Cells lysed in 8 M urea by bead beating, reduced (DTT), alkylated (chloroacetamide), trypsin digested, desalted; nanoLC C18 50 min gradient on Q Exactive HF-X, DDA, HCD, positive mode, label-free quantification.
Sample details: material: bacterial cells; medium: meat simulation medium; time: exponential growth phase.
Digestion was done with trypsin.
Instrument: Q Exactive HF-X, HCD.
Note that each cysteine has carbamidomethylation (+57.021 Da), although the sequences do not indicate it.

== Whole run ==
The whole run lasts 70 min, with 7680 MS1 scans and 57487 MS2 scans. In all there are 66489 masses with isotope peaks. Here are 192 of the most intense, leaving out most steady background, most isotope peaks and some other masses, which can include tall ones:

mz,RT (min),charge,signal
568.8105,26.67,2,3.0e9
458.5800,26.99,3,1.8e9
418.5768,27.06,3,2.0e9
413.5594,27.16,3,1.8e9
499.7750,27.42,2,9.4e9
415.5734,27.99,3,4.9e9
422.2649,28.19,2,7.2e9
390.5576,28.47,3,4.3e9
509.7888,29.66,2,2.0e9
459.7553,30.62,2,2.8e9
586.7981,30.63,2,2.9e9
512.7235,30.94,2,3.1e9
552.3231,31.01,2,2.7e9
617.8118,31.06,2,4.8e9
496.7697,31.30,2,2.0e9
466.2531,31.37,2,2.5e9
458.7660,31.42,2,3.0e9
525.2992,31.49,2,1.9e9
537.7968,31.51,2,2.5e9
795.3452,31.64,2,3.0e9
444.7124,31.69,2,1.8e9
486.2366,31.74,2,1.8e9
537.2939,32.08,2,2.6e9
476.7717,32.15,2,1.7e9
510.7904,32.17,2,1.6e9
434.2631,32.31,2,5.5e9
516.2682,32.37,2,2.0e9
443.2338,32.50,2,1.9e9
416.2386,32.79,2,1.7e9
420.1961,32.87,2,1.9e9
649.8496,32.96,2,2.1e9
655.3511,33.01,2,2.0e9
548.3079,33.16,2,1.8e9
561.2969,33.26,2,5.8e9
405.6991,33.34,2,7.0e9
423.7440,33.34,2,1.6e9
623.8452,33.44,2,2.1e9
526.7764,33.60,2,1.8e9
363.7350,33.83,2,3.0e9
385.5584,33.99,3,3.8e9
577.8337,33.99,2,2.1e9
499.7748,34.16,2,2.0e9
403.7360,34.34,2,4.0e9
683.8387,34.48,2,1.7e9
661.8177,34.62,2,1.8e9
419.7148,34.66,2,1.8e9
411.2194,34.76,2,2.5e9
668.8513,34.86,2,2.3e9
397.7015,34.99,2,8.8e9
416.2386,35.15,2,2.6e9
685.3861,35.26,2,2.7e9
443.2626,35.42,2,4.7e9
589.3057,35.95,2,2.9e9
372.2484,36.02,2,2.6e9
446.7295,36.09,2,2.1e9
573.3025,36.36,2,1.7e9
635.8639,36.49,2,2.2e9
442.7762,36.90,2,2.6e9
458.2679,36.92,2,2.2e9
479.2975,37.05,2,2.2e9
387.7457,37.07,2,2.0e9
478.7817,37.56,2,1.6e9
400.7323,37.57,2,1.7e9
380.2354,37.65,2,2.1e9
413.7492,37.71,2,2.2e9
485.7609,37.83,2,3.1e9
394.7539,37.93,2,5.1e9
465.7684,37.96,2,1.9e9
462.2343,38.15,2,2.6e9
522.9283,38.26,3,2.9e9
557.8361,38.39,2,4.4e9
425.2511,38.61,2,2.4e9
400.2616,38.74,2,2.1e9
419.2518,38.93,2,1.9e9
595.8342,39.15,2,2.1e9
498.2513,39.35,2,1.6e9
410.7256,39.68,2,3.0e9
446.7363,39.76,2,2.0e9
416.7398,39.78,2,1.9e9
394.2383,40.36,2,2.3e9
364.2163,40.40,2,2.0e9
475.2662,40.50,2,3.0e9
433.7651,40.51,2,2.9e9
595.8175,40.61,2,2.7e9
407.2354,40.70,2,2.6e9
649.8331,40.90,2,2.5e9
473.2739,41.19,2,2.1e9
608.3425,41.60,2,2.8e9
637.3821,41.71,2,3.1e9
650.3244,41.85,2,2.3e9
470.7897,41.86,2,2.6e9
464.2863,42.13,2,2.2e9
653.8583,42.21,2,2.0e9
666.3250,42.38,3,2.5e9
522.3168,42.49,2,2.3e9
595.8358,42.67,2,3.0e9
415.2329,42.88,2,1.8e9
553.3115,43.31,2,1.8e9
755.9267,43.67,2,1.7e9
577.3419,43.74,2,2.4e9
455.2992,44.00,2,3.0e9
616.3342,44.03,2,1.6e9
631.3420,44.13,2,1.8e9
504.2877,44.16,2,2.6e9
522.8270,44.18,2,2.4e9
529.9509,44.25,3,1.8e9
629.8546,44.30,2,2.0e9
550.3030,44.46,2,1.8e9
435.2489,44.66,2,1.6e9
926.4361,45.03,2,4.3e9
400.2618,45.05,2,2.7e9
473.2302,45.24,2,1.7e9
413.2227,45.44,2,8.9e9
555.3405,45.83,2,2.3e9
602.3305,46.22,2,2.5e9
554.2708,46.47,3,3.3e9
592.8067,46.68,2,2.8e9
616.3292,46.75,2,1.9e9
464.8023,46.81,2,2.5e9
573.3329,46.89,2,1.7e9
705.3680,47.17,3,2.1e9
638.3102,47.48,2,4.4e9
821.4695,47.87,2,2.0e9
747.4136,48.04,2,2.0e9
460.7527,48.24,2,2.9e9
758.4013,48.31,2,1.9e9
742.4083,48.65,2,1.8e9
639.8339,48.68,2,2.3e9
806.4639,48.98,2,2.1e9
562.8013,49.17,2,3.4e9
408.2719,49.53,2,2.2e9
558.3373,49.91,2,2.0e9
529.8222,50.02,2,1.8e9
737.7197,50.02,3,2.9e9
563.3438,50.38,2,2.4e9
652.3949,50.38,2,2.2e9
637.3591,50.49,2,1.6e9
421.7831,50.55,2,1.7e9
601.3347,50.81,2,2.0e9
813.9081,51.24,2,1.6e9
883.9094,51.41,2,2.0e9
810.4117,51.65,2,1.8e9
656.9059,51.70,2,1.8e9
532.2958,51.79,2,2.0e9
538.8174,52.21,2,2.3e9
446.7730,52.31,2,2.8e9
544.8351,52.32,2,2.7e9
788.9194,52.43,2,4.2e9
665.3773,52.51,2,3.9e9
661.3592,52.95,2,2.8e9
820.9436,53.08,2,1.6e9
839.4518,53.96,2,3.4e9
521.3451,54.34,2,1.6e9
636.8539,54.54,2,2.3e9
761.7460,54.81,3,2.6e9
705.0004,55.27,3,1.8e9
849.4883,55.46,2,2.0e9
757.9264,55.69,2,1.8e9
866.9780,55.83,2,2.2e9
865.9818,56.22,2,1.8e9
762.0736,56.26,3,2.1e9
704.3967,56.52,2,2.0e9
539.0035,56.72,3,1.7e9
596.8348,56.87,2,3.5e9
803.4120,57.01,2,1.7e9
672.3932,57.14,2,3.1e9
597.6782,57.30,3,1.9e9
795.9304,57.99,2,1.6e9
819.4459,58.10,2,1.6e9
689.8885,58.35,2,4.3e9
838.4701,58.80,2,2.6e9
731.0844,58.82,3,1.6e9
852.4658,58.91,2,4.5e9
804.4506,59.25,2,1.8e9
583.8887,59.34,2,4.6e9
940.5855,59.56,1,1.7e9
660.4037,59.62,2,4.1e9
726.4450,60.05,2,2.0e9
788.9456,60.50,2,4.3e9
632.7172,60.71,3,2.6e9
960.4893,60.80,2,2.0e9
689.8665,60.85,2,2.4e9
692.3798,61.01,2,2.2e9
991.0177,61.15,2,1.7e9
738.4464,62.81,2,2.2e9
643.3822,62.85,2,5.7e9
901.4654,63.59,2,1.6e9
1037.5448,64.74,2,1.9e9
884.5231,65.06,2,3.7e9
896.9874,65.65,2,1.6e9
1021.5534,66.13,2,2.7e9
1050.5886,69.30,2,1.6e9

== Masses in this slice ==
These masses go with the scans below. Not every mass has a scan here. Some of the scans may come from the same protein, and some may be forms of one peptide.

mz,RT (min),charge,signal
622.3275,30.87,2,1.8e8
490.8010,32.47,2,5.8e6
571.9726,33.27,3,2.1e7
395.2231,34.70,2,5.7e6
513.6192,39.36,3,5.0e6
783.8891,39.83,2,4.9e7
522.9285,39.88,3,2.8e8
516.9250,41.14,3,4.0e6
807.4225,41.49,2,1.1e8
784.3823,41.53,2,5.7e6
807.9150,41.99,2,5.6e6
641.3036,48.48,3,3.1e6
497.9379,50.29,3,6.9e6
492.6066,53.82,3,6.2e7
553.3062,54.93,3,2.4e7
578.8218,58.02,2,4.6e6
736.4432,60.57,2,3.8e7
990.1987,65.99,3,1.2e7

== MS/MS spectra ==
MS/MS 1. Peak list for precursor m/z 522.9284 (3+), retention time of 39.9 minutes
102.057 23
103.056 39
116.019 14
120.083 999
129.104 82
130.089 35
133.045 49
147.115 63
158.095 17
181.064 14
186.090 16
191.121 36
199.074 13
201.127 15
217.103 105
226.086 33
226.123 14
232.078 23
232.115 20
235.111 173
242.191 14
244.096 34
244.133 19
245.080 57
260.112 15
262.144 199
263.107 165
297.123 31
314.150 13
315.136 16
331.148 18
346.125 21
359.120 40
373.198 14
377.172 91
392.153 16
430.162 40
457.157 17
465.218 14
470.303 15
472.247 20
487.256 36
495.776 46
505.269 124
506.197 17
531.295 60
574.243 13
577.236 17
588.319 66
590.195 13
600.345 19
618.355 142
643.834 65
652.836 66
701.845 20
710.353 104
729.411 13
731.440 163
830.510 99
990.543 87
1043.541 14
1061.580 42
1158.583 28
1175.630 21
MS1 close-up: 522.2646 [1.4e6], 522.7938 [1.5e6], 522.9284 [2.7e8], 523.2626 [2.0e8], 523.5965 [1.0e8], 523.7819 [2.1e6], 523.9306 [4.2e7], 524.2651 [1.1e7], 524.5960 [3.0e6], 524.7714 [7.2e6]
Possible sequences:
1) FDENACVIIKDDK, probability 0.99
Protein: Large ribosomal subunit protein uL14 (rplNA, A0A1D2JVB3)
Peak labels:
imm E	102.06
imm F	120.08
y1-H2O	129.10
y1-NH3	130.09
imm C(cam)	133.05
y1	147.12
int(NA-CO)	158.10
int(NA)	186.09
int(EN-H2O)	226.09
int(AC)	232.08
int(CV-CO)	232.12
a2	235.11
int(IK)	242.19
int(EN)	244.10
y2-H2O	244.13
int(DE)	245.08
int(CV)	260.11
y2	262.14
b2	263.11
int(ENA-H2O)	297.12
int(ENA)	315.14
int(ACV)	331.15
int(NAC)	346.13
int(CVI)	373.20
y3	377.17
b3	392.15
int(DENA)	430.16
int(IIKD)	470.30
int(IKDD)	472.25
y4-H2O	487.26
y8^2	495.78
y4	505.27
b4	506.20
y9^2	531.30
b5	577.24
y10^2	588.32
y5-H2O	600.35
y5	618.36
y11-H2O^2	643.83
y11^2	652.84
y12-NH3^2	701.85
y12^2	710.35
y6	731.44
y7	830.51
y8	990.54
y9	1061.58
y10	1175.63

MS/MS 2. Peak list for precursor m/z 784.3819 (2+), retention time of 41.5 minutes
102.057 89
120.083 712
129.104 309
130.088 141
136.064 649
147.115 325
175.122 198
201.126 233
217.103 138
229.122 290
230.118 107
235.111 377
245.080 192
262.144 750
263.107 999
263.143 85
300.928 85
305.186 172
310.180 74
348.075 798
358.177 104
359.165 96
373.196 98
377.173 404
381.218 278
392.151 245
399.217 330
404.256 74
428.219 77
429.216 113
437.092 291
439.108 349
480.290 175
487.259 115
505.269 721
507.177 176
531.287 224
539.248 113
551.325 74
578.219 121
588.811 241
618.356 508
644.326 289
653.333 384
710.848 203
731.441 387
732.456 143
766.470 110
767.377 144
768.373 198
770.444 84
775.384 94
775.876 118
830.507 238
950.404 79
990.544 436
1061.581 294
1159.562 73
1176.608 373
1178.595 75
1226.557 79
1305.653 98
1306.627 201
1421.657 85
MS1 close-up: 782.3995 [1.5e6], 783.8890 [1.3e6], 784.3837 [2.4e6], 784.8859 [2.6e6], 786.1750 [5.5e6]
Against scan 1, this peptide measures about 0.99 Da heavier. The peaks in common include that scan's y2, y3, y4, y5, y6, y7, y8 and y9. Moved by the same mass, divided by the ion's charge: scan 1's b4 to 507.18, b5 to 578.22, y10 to 1176.61, y10^2 to 588.81, y11^2 to 653.33.
Possible sequences:
1) FDEN[Deamidated]ACVIIKDDK, probability 0.99
Protein: Large ribosomal subunit protein uL14 (rplNA, A0A1D2JVB3)
Peak labels:
imm E	102.06
imm F	120.08
y1-H2O	129.10
y1-NH3	130.09
y1	147.12
a2	235.11
int(DE)	245.08
y2	262.14
b2	263.11
y3-H2O	359.17
int(CVI)	373.20
y3	377.17
b3	392.15
y4-H2O	487.26
y4	505.27
b4	507.18
b5	578.22
y10^2	588.81
y5	618.36
y11-H2O^2	644.33
y11^2	653.33
y12^2	710.85
y6	731.44
y7	830.51
b8	950.40
y8	990.54
y9	1061.58
y10	1176.61
y11	1305.65
b11	1306.63
b12	1421.66

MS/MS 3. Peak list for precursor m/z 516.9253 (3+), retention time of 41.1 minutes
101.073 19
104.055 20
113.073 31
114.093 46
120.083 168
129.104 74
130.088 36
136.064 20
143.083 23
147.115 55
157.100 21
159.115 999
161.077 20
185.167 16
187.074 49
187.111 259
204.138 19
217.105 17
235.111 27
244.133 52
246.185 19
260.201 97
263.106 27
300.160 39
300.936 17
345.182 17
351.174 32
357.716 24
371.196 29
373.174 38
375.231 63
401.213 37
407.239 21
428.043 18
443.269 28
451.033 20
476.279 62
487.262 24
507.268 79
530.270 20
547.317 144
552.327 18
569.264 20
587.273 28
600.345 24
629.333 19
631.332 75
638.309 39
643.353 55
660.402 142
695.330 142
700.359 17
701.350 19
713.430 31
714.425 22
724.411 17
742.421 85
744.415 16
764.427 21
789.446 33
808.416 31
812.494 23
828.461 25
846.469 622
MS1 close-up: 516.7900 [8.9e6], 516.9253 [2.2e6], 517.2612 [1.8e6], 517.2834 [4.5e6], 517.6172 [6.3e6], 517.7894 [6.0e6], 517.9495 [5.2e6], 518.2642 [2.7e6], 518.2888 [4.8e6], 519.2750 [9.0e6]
Possible sequences:
1) FDENACVIIKDD[Dehydrated]K, probability 0.35
2) FDENACVIIKD[Dehydrated]DK, probability 0.05
Protein: Large ribosomal subunit protein uL14 (rplNA, A0A1D2JVB3), if the peptide is right
Peak labels (best match):
imm F	120.08
y1-H2O	129.10
y1-NH3	130.09
y1	147.12
a2	235.11
y2	244.13
b2	263.11
y4	487.26
y5	600.35
y12^2	701.35
y6	713.43
y7	812.49

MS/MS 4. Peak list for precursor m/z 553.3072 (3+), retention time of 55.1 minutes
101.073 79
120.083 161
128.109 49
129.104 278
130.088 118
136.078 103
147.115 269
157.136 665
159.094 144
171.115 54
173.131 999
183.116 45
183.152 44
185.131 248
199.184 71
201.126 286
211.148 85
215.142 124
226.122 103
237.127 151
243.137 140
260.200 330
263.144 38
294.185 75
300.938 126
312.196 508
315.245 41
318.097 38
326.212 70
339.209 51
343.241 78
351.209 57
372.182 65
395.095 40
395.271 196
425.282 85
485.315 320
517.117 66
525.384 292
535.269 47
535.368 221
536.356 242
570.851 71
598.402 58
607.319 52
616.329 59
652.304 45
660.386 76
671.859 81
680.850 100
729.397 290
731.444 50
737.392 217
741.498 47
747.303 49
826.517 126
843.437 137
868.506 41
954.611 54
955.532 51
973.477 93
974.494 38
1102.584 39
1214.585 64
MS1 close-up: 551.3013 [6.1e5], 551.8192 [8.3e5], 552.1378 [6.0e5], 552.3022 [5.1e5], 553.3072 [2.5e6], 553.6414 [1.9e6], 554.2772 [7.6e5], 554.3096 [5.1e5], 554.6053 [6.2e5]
Possible sequences:
1) TVDSDWKDILPQIK, probability 0.99
Protein: Putative N-terminal domain scaffold protein Nfu/NifU (BTBSAS_140016, A0A1D2LA25)
Peak labels:
imm Q	101.07
y1-H2O	129.10
y1-NH3	130.09
y1	147.12
imm W	159.09
a2	173.13
b2-H2O	183.12
b2	201.13
y2	260.20
int(DSD)	318.10
int(LPQ)	339.21
y4	485.32
y9^2	570.85
y5	598.40
y12^2	729.40
y7	826.52
y8	954.61

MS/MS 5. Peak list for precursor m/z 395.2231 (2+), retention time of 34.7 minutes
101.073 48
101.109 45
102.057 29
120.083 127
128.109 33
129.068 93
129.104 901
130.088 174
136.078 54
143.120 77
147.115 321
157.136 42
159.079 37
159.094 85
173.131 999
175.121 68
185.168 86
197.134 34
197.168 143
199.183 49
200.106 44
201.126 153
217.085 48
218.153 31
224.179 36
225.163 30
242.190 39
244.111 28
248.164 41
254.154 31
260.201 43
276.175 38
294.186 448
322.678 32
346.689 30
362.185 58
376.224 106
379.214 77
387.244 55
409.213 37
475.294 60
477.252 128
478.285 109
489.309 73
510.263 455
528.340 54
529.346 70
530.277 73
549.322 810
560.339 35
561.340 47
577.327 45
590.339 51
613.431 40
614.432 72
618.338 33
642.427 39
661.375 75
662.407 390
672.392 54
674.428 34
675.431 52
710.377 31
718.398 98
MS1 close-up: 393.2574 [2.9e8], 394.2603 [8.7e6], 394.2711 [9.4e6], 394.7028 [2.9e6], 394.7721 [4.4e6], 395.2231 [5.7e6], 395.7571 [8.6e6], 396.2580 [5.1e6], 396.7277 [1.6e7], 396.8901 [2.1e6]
Possible sequences:
1) AGAISGWK, probability 0.75
2) AGWINTK, probability 0.15
Protein: Mannosyl-glycoprotein endo-beta-N-acetylglucosamidase-like domain-containing protein (CNY62_04710, A0A291C1A9), if the peptide is right
Peak labels (best match):
a2	101.07
imm K	101.11
b2	129.07
y1-H2O	129.10
y1-NH3	130.09
y1	147.12
imm W	159.09
b3	200.11
y6-NH3^2	322.68
y4	477.25
y5	590.34
y6	661.38
y7	718.40
Likely also present: KIAVFGR (2+), giving y1 175.12, b2 242.19, y3 379.21, y4 478.29, y5 549.32, y6 662.41

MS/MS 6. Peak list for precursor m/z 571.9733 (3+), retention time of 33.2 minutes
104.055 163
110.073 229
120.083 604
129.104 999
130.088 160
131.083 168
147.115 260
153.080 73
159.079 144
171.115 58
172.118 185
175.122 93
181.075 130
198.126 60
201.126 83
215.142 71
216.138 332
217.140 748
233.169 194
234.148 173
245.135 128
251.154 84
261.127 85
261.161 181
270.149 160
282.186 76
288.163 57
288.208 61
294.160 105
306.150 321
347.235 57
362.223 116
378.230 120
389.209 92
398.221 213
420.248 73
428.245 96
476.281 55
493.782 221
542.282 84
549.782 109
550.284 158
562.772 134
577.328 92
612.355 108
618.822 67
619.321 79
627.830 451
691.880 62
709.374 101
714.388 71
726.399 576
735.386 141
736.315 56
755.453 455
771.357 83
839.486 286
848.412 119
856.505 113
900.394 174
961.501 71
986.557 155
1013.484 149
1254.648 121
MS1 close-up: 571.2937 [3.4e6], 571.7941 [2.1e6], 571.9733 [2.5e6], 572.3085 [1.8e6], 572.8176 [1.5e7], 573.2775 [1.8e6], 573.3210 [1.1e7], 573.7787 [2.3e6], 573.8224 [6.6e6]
Possible sequences:
1) MISKPTDLNHTEISK, probability 0.99
Protein: DUF3533 domain-containing protein (CNY62_10270, A0A291C051)
Peak labels:
imm M	104.06
imm H	110.07
y1-H2O	129.10
y1-NH3	130.09
y1	147.12
y2-H2O	216.14
a2	217.14
y2	234.15
b2	245.14
y3	347.24
y4	476.28
y5	577.33
y11-H2O^2	618.82
y11-NH3^2	619.32
y11^2	627.83
y12^2	691.88
y6	714.39
y11	1254.65

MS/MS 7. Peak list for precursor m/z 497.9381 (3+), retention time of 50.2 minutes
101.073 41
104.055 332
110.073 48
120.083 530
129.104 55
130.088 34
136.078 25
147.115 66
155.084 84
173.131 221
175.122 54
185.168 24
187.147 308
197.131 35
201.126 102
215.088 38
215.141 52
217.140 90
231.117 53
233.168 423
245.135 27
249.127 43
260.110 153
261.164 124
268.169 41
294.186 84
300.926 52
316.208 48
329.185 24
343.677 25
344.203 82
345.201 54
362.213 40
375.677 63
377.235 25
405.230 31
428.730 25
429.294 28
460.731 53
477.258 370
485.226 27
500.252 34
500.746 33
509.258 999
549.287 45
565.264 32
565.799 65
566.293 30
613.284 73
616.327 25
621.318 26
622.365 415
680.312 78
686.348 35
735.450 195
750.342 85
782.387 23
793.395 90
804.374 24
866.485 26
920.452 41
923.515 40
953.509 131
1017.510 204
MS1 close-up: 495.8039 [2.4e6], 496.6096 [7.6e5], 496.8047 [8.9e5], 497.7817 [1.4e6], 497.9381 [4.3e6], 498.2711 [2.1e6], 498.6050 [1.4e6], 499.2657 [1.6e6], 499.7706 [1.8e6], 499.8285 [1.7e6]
Possible sequences:
1) LFTIPGLHQM[Oxidation]YR, probability 0.99
Protein: Putative N-terminal domain scaffold protein Nfu/NifU (BTBSAS_140016, A0A1D2LA25)
Peak labels:
imm Q	101.07
imm M	104.06
imm H	110.07
imm F	120.08
imm Y	136.08
int(PG)	155.08
y1	175.12
int(TI-CO)	187.15
int(TI-H2O)	197.13
int(TI)	215.14
int(FT-H2O)	231.12
a2	233.17
int(FT)	249.13
b2	261.16
int(IPG)	268.17
y5-CH4SO^2	343.68
b3-H2O	344.20
b3	362.21
y5^2	375.68
int(PGLH)	405.23
y7-CH4SO^2	428.73
y7^2	460.73
y8-CH4SO^2	477.26
y3	485.23
y8-NH3^2	500.75
y8^2	509.26
y4-CH4SO	549.29
y9^2	565.80
y4	613.28
y10^2	616.33
y5-CH4SO	686.35
y5	750.34
y7	920.45
y8-CH4SO	953.51
y8	1017.51

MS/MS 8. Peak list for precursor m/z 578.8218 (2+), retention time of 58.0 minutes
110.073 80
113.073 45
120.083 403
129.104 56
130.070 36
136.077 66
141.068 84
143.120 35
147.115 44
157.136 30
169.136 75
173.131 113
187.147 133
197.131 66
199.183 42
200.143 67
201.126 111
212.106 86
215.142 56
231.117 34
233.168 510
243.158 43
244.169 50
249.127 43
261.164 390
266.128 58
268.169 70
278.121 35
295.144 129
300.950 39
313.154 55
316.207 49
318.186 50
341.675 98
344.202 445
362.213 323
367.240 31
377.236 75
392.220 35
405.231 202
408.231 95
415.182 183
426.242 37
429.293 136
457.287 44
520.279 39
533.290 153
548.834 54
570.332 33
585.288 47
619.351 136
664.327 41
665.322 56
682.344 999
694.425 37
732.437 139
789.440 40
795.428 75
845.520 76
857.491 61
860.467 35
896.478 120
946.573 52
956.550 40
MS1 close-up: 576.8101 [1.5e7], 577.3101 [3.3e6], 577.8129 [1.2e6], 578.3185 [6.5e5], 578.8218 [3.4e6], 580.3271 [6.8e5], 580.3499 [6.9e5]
Against scan 7, this peptide measures about 335.16 Da lighter. The peaks in common include that scan's b2 and b3. Shifted by that mass, divided by the ion's charge: scan 7's y4 to 278.12 (y2 here), y5 to 415.18 (y3 here), y7 to 585.29 (y5 here), y8 to 682.34 (y6 here), y8^2 to 341.68 (y6^2 here).
Possible sequences:
1) LFTIPGLHQM, probability 0.99
Protein: Putative N-terminal domain scaffold protein Nfu/NifU (BTBSAS_140016, A0A1D2LA25)
Peak labels:
imm H	110.07
imm F	120.08
int(TI-CO)	187.15
int(TI-H2O)	197.13
int(TI)	215.14
int(FT-H2O)	231.12
a2	233.17
int(FT)	249.13
b2	261.16
int(HQ)	266.13
int(IPG)	268.17
y2	278.12
y6^2	341.68
b3-H2O	344.20
b3	362.21
int(PGLH)	405.23
y3	415.18
b4-H2O	457.29
int(PGLHQ)	533.29
y5	585.29
y6-NH3	665.32
y6	682.34
y7	795.43
y8	896.48

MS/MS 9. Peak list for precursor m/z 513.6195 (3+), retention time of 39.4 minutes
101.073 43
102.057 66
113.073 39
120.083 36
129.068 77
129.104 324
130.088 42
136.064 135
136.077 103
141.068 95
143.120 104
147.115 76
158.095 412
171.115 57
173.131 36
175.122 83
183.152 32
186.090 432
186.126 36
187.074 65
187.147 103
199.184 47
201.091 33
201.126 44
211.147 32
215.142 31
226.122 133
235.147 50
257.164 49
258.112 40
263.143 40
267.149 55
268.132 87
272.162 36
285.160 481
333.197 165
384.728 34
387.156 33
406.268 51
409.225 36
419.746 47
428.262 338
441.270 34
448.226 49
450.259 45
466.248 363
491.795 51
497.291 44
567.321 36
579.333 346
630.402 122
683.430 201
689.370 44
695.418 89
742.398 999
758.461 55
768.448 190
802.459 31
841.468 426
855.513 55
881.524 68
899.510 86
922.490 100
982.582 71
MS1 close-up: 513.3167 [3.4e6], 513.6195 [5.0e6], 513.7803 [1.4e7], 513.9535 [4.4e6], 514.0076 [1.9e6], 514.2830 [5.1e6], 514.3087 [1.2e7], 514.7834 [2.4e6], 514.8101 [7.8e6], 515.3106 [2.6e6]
Possible sequences:
1) AGEEAVTIGTIHAAAK, probability 0.90
Protein: Uncharacterized protein (BTBSAS_250013, A0A2X0Q2Y4)
Peak labels:
a2	101.07
imm E	102.06
b2	129.07
y1-H2O	129.10
y1-NH3	130.09
y1	147.12
y2-NH3	201.13
b3	258.11
y3-NH3	272.16
y8^2	384.73
b4	387.16
y9^2	441.27
y10^2	491.80
y5	497.29
y8	768.45
y10	982.58
Likely also present: NAVYIGAYR (2+), giving y1 175.12, b2 186.09, b3 285.16, y3 409.23, b4 448.23, y4 466.25, y5 579.33, b7 689.37, y6 742.40, y7 841.47

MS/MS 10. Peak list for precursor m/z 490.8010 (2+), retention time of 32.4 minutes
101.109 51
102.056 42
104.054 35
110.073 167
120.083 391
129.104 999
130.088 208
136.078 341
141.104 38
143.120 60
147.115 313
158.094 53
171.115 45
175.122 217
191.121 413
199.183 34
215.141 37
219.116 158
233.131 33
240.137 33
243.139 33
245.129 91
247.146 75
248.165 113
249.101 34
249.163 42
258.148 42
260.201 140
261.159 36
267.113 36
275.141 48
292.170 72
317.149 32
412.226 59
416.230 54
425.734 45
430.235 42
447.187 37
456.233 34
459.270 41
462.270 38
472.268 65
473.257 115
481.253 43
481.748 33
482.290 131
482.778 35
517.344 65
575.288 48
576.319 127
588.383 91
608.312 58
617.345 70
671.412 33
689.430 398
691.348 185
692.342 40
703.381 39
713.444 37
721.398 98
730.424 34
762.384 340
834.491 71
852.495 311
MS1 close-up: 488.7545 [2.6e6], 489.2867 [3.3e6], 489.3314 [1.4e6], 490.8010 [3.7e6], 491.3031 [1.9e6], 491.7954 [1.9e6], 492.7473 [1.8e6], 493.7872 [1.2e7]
Possible sequences:
1) KYTAGSILK, probability 0.99
Protein: Mannosyl-glycoprotein endo-beta-N-acetylglucosamidase-like domain-containing protein (CNY62_04710, A0A291C1A9)
Peak labels:
a1	101.11
y1-H2O	129.10
y1-NH3	130.09
imm Y	136.08
y1	147.12
int(GSI-H2O)	240.14
int(GSI)	258.15
y2	260.20
b2-NH3	275.14
b2	292.17
int(TAGS)	317.15
precursor-NH3^2	482.29
y5	517.34
y6	588.38
b6	608.31
y7	689.43
b7	721.40
b8	834.49
y8	852.50

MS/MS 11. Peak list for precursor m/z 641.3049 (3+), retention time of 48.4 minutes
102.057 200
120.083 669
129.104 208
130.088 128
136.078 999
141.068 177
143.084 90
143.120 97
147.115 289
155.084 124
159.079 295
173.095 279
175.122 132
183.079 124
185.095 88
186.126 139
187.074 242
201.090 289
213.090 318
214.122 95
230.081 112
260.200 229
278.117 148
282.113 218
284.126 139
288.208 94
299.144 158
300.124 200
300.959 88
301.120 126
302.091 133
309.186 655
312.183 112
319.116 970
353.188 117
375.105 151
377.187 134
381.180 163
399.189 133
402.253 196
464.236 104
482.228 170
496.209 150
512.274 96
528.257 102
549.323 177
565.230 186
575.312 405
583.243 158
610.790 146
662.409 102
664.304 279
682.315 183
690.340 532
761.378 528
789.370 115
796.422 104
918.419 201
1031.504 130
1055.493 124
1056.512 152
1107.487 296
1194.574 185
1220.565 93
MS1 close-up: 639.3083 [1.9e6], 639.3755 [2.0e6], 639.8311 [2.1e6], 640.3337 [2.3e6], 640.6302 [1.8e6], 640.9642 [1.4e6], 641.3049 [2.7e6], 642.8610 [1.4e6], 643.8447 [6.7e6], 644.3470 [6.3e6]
Possible sequences:
1) GEYYNVYIENSFEHR picked at isotope +2, probability 0.85
Protein: KTSC domain-containing protein (BTBSAS_30129, A0A1D2KHW1)
Peak labels:
imm E	102.06
imm F	120.08
imm Y	136.08
a2	159.08
y1	175.12
b2	187.07
y2	312.18
int(YNV)	377.19
y6	789.37
y7	918.42
y8	1031.50
y9	1194.57

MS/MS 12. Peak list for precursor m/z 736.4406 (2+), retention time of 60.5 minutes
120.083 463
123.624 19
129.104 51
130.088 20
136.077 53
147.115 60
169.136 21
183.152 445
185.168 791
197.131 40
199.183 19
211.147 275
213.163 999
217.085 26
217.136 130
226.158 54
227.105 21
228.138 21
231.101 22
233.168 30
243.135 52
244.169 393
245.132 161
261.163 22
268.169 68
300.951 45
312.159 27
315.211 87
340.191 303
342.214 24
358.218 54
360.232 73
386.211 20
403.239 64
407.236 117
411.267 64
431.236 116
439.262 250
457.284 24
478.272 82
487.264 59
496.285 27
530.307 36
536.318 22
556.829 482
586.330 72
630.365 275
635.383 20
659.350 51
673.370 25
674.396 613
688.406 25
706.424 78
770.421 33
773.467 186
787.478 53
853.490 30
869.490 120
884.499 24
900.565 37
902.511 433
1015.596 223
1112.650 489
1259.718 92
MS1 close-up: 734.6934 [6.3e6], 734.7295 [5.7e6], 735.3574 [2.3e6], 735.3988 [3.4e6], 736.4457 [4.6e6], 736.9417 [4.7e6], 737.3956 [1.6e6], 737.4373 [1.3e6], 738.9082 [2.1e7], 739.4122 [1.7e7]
Possible sequences:
1) VIFPIEVPVAYPK, probability 0.99
Protein: DUF3533 domain-containing protein (CNY62_10270, A0A291C051)
Peak labels:
imm F	120.08
y1-H2O	129.10
y1-NH3	130.09
imm Y	136.08
y1	147.12
int(VP-CO)	169.14
int(PI-CO)	183.15
a2	185.17
int(VP)	197.13
int(PI)	211.15
b2	213.16
int(FP-CO)	217.14
y2-H2O	226.16
int(IF-CO)	233.17
int(IE)	243.14
y2	244.17
int(FP)	245.13
int(IF)	261.16
int(PVA)	268.17
int(PIE)	340.19
int(IFP)	358.22
b3	360.23
y3	407.24
int(PVAY)	431.24
int(PIEV)	439.26
b4	457.28
y4	478.27
int(FPIE)	487.26
int(PIEVP)	536.32
y10^2	556.83
y11^2	630.37
int(PIEVPV)	635.38
y6	674.40
y7	773.47
y8-H2O	884.50
y8	902.51
y9	1015.60
y10	1112.65
y11	1259.72

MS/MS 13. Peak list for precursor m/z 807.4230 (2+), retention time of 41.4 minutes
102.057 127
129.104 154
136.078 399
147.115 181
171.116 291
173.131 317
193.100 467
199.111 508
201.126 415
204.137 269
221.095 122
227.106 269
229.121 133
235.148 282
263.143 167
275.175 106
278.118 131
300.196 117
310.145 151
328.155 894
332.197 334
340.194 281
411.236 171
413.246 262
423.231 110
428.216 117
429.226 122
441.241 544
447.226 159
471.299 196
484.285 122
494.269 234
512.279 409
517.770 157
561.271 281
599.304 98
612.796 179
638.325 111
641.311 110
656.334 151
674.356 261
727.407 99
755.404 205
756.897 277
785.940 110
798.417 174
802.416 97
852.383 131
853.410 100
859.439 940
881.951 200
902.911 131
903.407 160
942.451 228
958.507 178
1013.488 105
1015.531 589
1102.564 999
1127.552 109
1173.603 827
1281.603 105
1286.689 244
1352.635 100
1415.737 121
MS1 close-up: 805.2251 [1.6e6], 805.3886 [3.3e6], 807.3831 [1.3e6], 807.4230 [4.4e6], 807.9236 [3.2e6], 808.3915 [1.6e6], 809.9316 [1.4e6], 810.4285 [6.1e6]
Possible sequences:
1) TPELASGVGQLNDGAGK, probability 0.99
Protein: DUF3533 domain-containing protein (CNY62_10270, A0A291C051)
Peak labels:
imm E	102.06
y1-H2O	129.10
y1	147.12
a2	171.12
b2	199.11
y2	204.14
int(PE)	227.11
y3	275.18
b3-H2O	310.15
b3	328.16
y4	332.20
int(PEL)	340.19
a4	413.25
b4-H2O	423.23
b4	441.24
y5	447.23
a5	484.29
b5-H2O	494.27
b5	512.28
y6	561.27
b7-H2O	638.33
b7	656.33
y7	674.36
a8	727.41
b8	755.40
y16^2	756.90
precursor-H2O^2	798.42
y8	802.42
y9	859.44
y10	958.51
y11	1015.53
y12	1102.56
y13	1173.60
y14	1286.69
y15	1415.74

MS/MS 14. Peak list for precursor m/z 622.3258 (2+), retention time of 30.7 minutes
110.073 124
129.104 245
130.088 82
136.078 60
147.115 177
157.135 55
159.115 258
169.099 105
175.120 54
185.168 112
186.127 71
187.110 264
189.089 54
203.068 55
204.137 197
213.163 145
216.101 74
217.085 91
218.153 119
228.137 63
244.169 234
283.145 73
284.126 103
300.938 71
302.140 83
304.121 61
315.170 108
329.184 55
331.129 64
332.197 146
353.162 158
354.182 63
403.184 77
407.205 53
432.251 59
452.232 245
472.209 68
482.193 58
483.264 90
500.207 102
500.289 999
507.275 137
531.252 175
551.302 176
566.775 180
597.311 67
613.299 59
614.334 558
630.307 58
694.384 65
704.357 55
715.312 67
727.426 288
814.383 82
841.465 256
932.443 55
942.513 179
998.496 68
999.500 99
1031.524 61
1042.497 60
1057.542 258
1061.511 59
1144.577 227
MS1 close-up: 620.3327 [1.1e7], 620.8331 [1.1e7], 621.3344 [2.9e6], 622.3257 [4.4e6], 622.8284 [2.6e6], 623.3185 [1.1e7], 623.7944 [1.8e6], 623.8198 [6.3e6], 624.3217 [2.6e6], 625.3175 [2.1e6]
Possible sequences:
1) VSDTNLNPANAK, probability 0.99
Protein: DUF3533 domain-containing protein (CNY62_10270, A0A291C051)
Peak labels:
y1-H2O	129.10
y1-NH3	130.09
y1	147.12
a2	159.12
b2-H2O	169.10
b2	187.11
int(DT-CO)	189.09
int(SD)	203.07
int(TN)	216.10
int(DT)	217.09
y2	218.15
int(NL)	228.14
int(NPA)	283.15
b3-H2O	284.13
b3	302.14
int(SDT)	304.12
y3-NH3	315.17
int(TNL)	329.18
int(DTN)	331.13
y3	332.20
int(PANA)	354.18
b4	403.18
y5-NH3	483.26
b5-NH3	500.21
y5	500.29
y6-NH3	597.31
y6	614.33
y7	727.43
y8	841.47
y9	942.51
y10	1057.54
y11	1144.58

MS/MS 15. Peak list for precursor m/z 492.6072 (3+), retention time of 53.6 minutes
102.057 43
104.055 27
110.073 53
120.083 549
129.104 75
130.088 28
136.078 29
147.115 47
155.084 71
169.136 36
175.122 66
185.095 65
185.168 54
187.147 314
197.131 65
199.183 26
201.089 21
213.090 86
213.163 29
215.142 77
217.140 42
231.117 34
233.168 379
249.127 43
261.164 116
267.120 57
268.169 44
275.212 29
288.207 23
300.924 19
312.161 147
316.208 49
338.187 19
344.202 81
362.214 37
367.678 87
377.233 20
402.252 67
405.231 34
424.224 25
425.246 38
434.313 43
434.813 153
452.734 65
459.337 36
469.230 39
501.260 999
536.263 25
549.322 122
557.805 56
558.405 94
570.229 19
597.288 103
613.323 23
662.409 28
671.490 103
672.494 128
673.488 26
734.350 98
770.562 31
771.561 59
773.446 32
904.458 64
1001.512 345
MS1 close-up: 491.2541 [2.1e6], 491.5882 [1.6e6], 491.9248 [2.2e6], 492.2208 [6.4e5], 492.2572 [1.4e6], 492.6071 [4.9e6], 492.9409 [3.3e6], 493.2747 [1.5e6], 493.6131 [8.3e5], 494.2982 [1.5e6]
Against scan 7, this peptide measures about 15.99 Da lighter. Shared peaks include that scan's b2, b3 and y1. Shifted by that mass, divided by the ion's charge: scan 7's y3 to 469.23, y4 to 597.29, y5 to 734.35, y5^2 to 367.68, y7 to 904.46.
Possible sequences:
1) LFTIPGLHQMYR, probability 0.99
Protein: Putative N-terminal domain scaffold protein Nfu/NifU (BTBSAS_140016, A0A1D2LA25)
Peak labels:
imm M	104.06
imm H	110.07
imm F	120.08
imm Y	136.08
int(PG)	155.08
y1	175.12
int(TI-CO)	187.15
int(TI-H2O)	197.13
int(TI)	215.14
int(FT-H2O)	231.12
a2	233.17
int(FT)	249.13
b2	261.16
int(IPG)	268.17
y2	338.19
b3-H2O	344.20
b3	362.21
y5^2	367.68
int(PGLH)	405.23
y6^2	424.22
y7^2	452.73
y3	469.23
y8^2	501.26
y9^2	557.81
y4	597.29
y5	734.35
y7	904.46
y8	1001.51

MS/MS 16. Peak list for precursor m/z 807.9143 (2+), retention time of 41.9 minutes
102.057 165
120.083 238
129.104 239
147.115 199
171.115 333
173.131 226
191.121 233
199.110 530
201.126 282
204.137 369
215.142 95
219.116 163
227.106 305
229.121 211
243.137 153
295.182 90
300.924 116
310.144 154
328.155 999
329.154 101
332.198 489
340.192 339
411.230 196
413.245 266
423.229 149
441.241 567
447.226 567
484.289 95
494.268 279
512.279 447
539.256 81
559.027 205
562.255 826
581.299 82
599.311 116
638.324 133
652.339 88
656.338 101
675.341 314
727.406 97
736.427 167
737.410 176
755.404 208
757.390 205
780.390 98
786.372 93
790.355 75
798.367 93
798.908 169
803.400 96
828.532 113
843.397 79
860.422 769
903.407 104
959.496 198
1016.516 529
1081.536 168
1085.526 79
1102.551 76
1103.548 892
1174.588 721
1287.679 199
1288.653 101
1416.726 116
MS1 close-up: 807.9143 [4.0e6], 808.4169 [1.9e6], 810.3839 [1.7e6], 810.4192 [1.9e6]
Compared with scan 13, the neutral mass is about 0.98 Da heavier. Recurring here: that scan's b4, b5, b7, b8, y1, y2, y4 and y5. Shifted by that mass: scan 13's y6 to 562.26, y7 to 675.34, y8 to 803.40, y9 to 860.42, y10 to 959.50.
Possible sequences:
1) TPELASGVGQLN[Deamidated]DGAGK, probability 0.99
Protein: DUF3533 domain-containing protein (CNY62_10270, A0A291C051)
Peak labels:
imm E	102.06
y1-H2O	129.10
y1	147.12
a2	171.12
b2	199.11
int(LN[Deamidated]-CO)	201.13
y2	204.14
int(EL-CO)	215.14
int(PE)	227.11
int(LN[Deamidated])	229.12
int(EL)	243.14
b3-H2O	310.14
b3	328.16
y4	332.20
int(PEL)	340.19
int(PELA)	411.23
a4	413.25
b4-H2O	423.23
b4	441.24
y5	447.23
b5-H2O	494.27
b5	512.28
y6	562.26
b6-H2O	581.30
b6	599.31
b7-H2O	638.32
b7	656.34
y7	675.34
a8	727.41
b8	755.40
y16^2	757.39
y8-NH3	786.37
precursor-H2O^2	798.91
y8	803.40
y9-NH3	843.40
y9	860.42
y10	959.50
y11	1016.52
y12	1103.55
y13	1174.59
y14	1287.68
y15	1416.73

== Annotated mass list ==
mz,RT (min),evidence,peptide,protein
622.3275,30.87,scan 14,VSDTNLNPANAK,DUF3533 domain-containing protein (A0A291C051)
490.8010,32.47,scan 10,KYTAGSILK,Mannosyl-glycoprotein endo-beta-N-acetylglucosamidase-like domain-containing protein (A0A291C1A9)
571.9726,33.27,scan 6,MISKPTDLNHTEISK,DUF3533 domain-containing protein (A0A291C051)
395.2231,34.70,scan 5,AGAISGWK (uncertain),"Mannosyl-glycoprotein endo-beta-N-acetylglucosamidase-like domain-containing protein (A0A291C1A9), if the peptide is right"
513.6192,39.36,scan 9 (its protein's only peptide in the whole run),AGEEAVTIGTIHAAAK,Uncharacterized protein (A0A2X0Q2Y4) (rests on one peptide)
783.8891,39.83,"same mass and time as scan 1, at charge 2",FDENACVIIKDDK,rplNA
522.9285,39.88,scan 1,FDENACVIIKDDK,rplNA
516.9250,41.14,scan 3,FDENACVIIKDD[Dehydrated]K (only a guess),"rplNA, if the peptide is right"
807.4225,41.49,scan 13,TPELASGVGQLNDGAGK,DUF3533 domain-containing protein (A0A291C051)
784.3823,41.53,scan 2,FDEN[Deamidated]ACVIIKDDK,rplNA
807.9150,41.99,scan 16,TPELASGVGQLN[Deamidated]DGAGK,DUF3533 domain-containing protein (A0A291C051)
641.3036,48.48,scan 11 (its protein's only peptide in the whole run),GEYYNVYIENSFEHR picked at isotope +2,KTSC domain-containing protein (A0A1D2KHW1) (rests on one peptide)
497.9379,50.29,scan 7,LFTIPGLHQM[Oxidation]YR,Putative N-terminal domain scaffold protein Nfu/NifU (A0A1D2LA25)
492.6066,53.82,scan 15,LFTIPGLHQMYR,Putative N-terminal domain scaffold protein Nfu/NifU (A0A1D2LA25)
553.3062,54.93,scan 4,TVDSDWKDILPQIK,Putative N-terminal domain scaffold protein Nfu/NifU (A0A1D2LA25)
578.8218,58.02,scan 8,LFTIPGLHQM,Putative N-terminal domain scaffold protein Nfu/NifU (A0A1D2LA25)
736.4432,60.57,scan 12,VIFPIEVPVAYPK,DUF3533 domain-containing protein (A0A291C051)
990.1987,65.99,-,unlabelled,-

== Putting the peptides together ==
- Scans 4, 7, 8 and 15: 3 peptides of Putative N-terminal domain scaffold protein Nfu/NifU (BTBSAS_140016, A0A1D2LA25). These scans cover residues 46-57 and 67-80 of its 85 residues.
- Scans 6, 12, 13, 14 and 16: 4 peptides of DUF3533 domain-containing protein (CNY62_10270, A0A291C051). These scans cover residues 657-673, 713-739 and 765-777 of its 939 residues.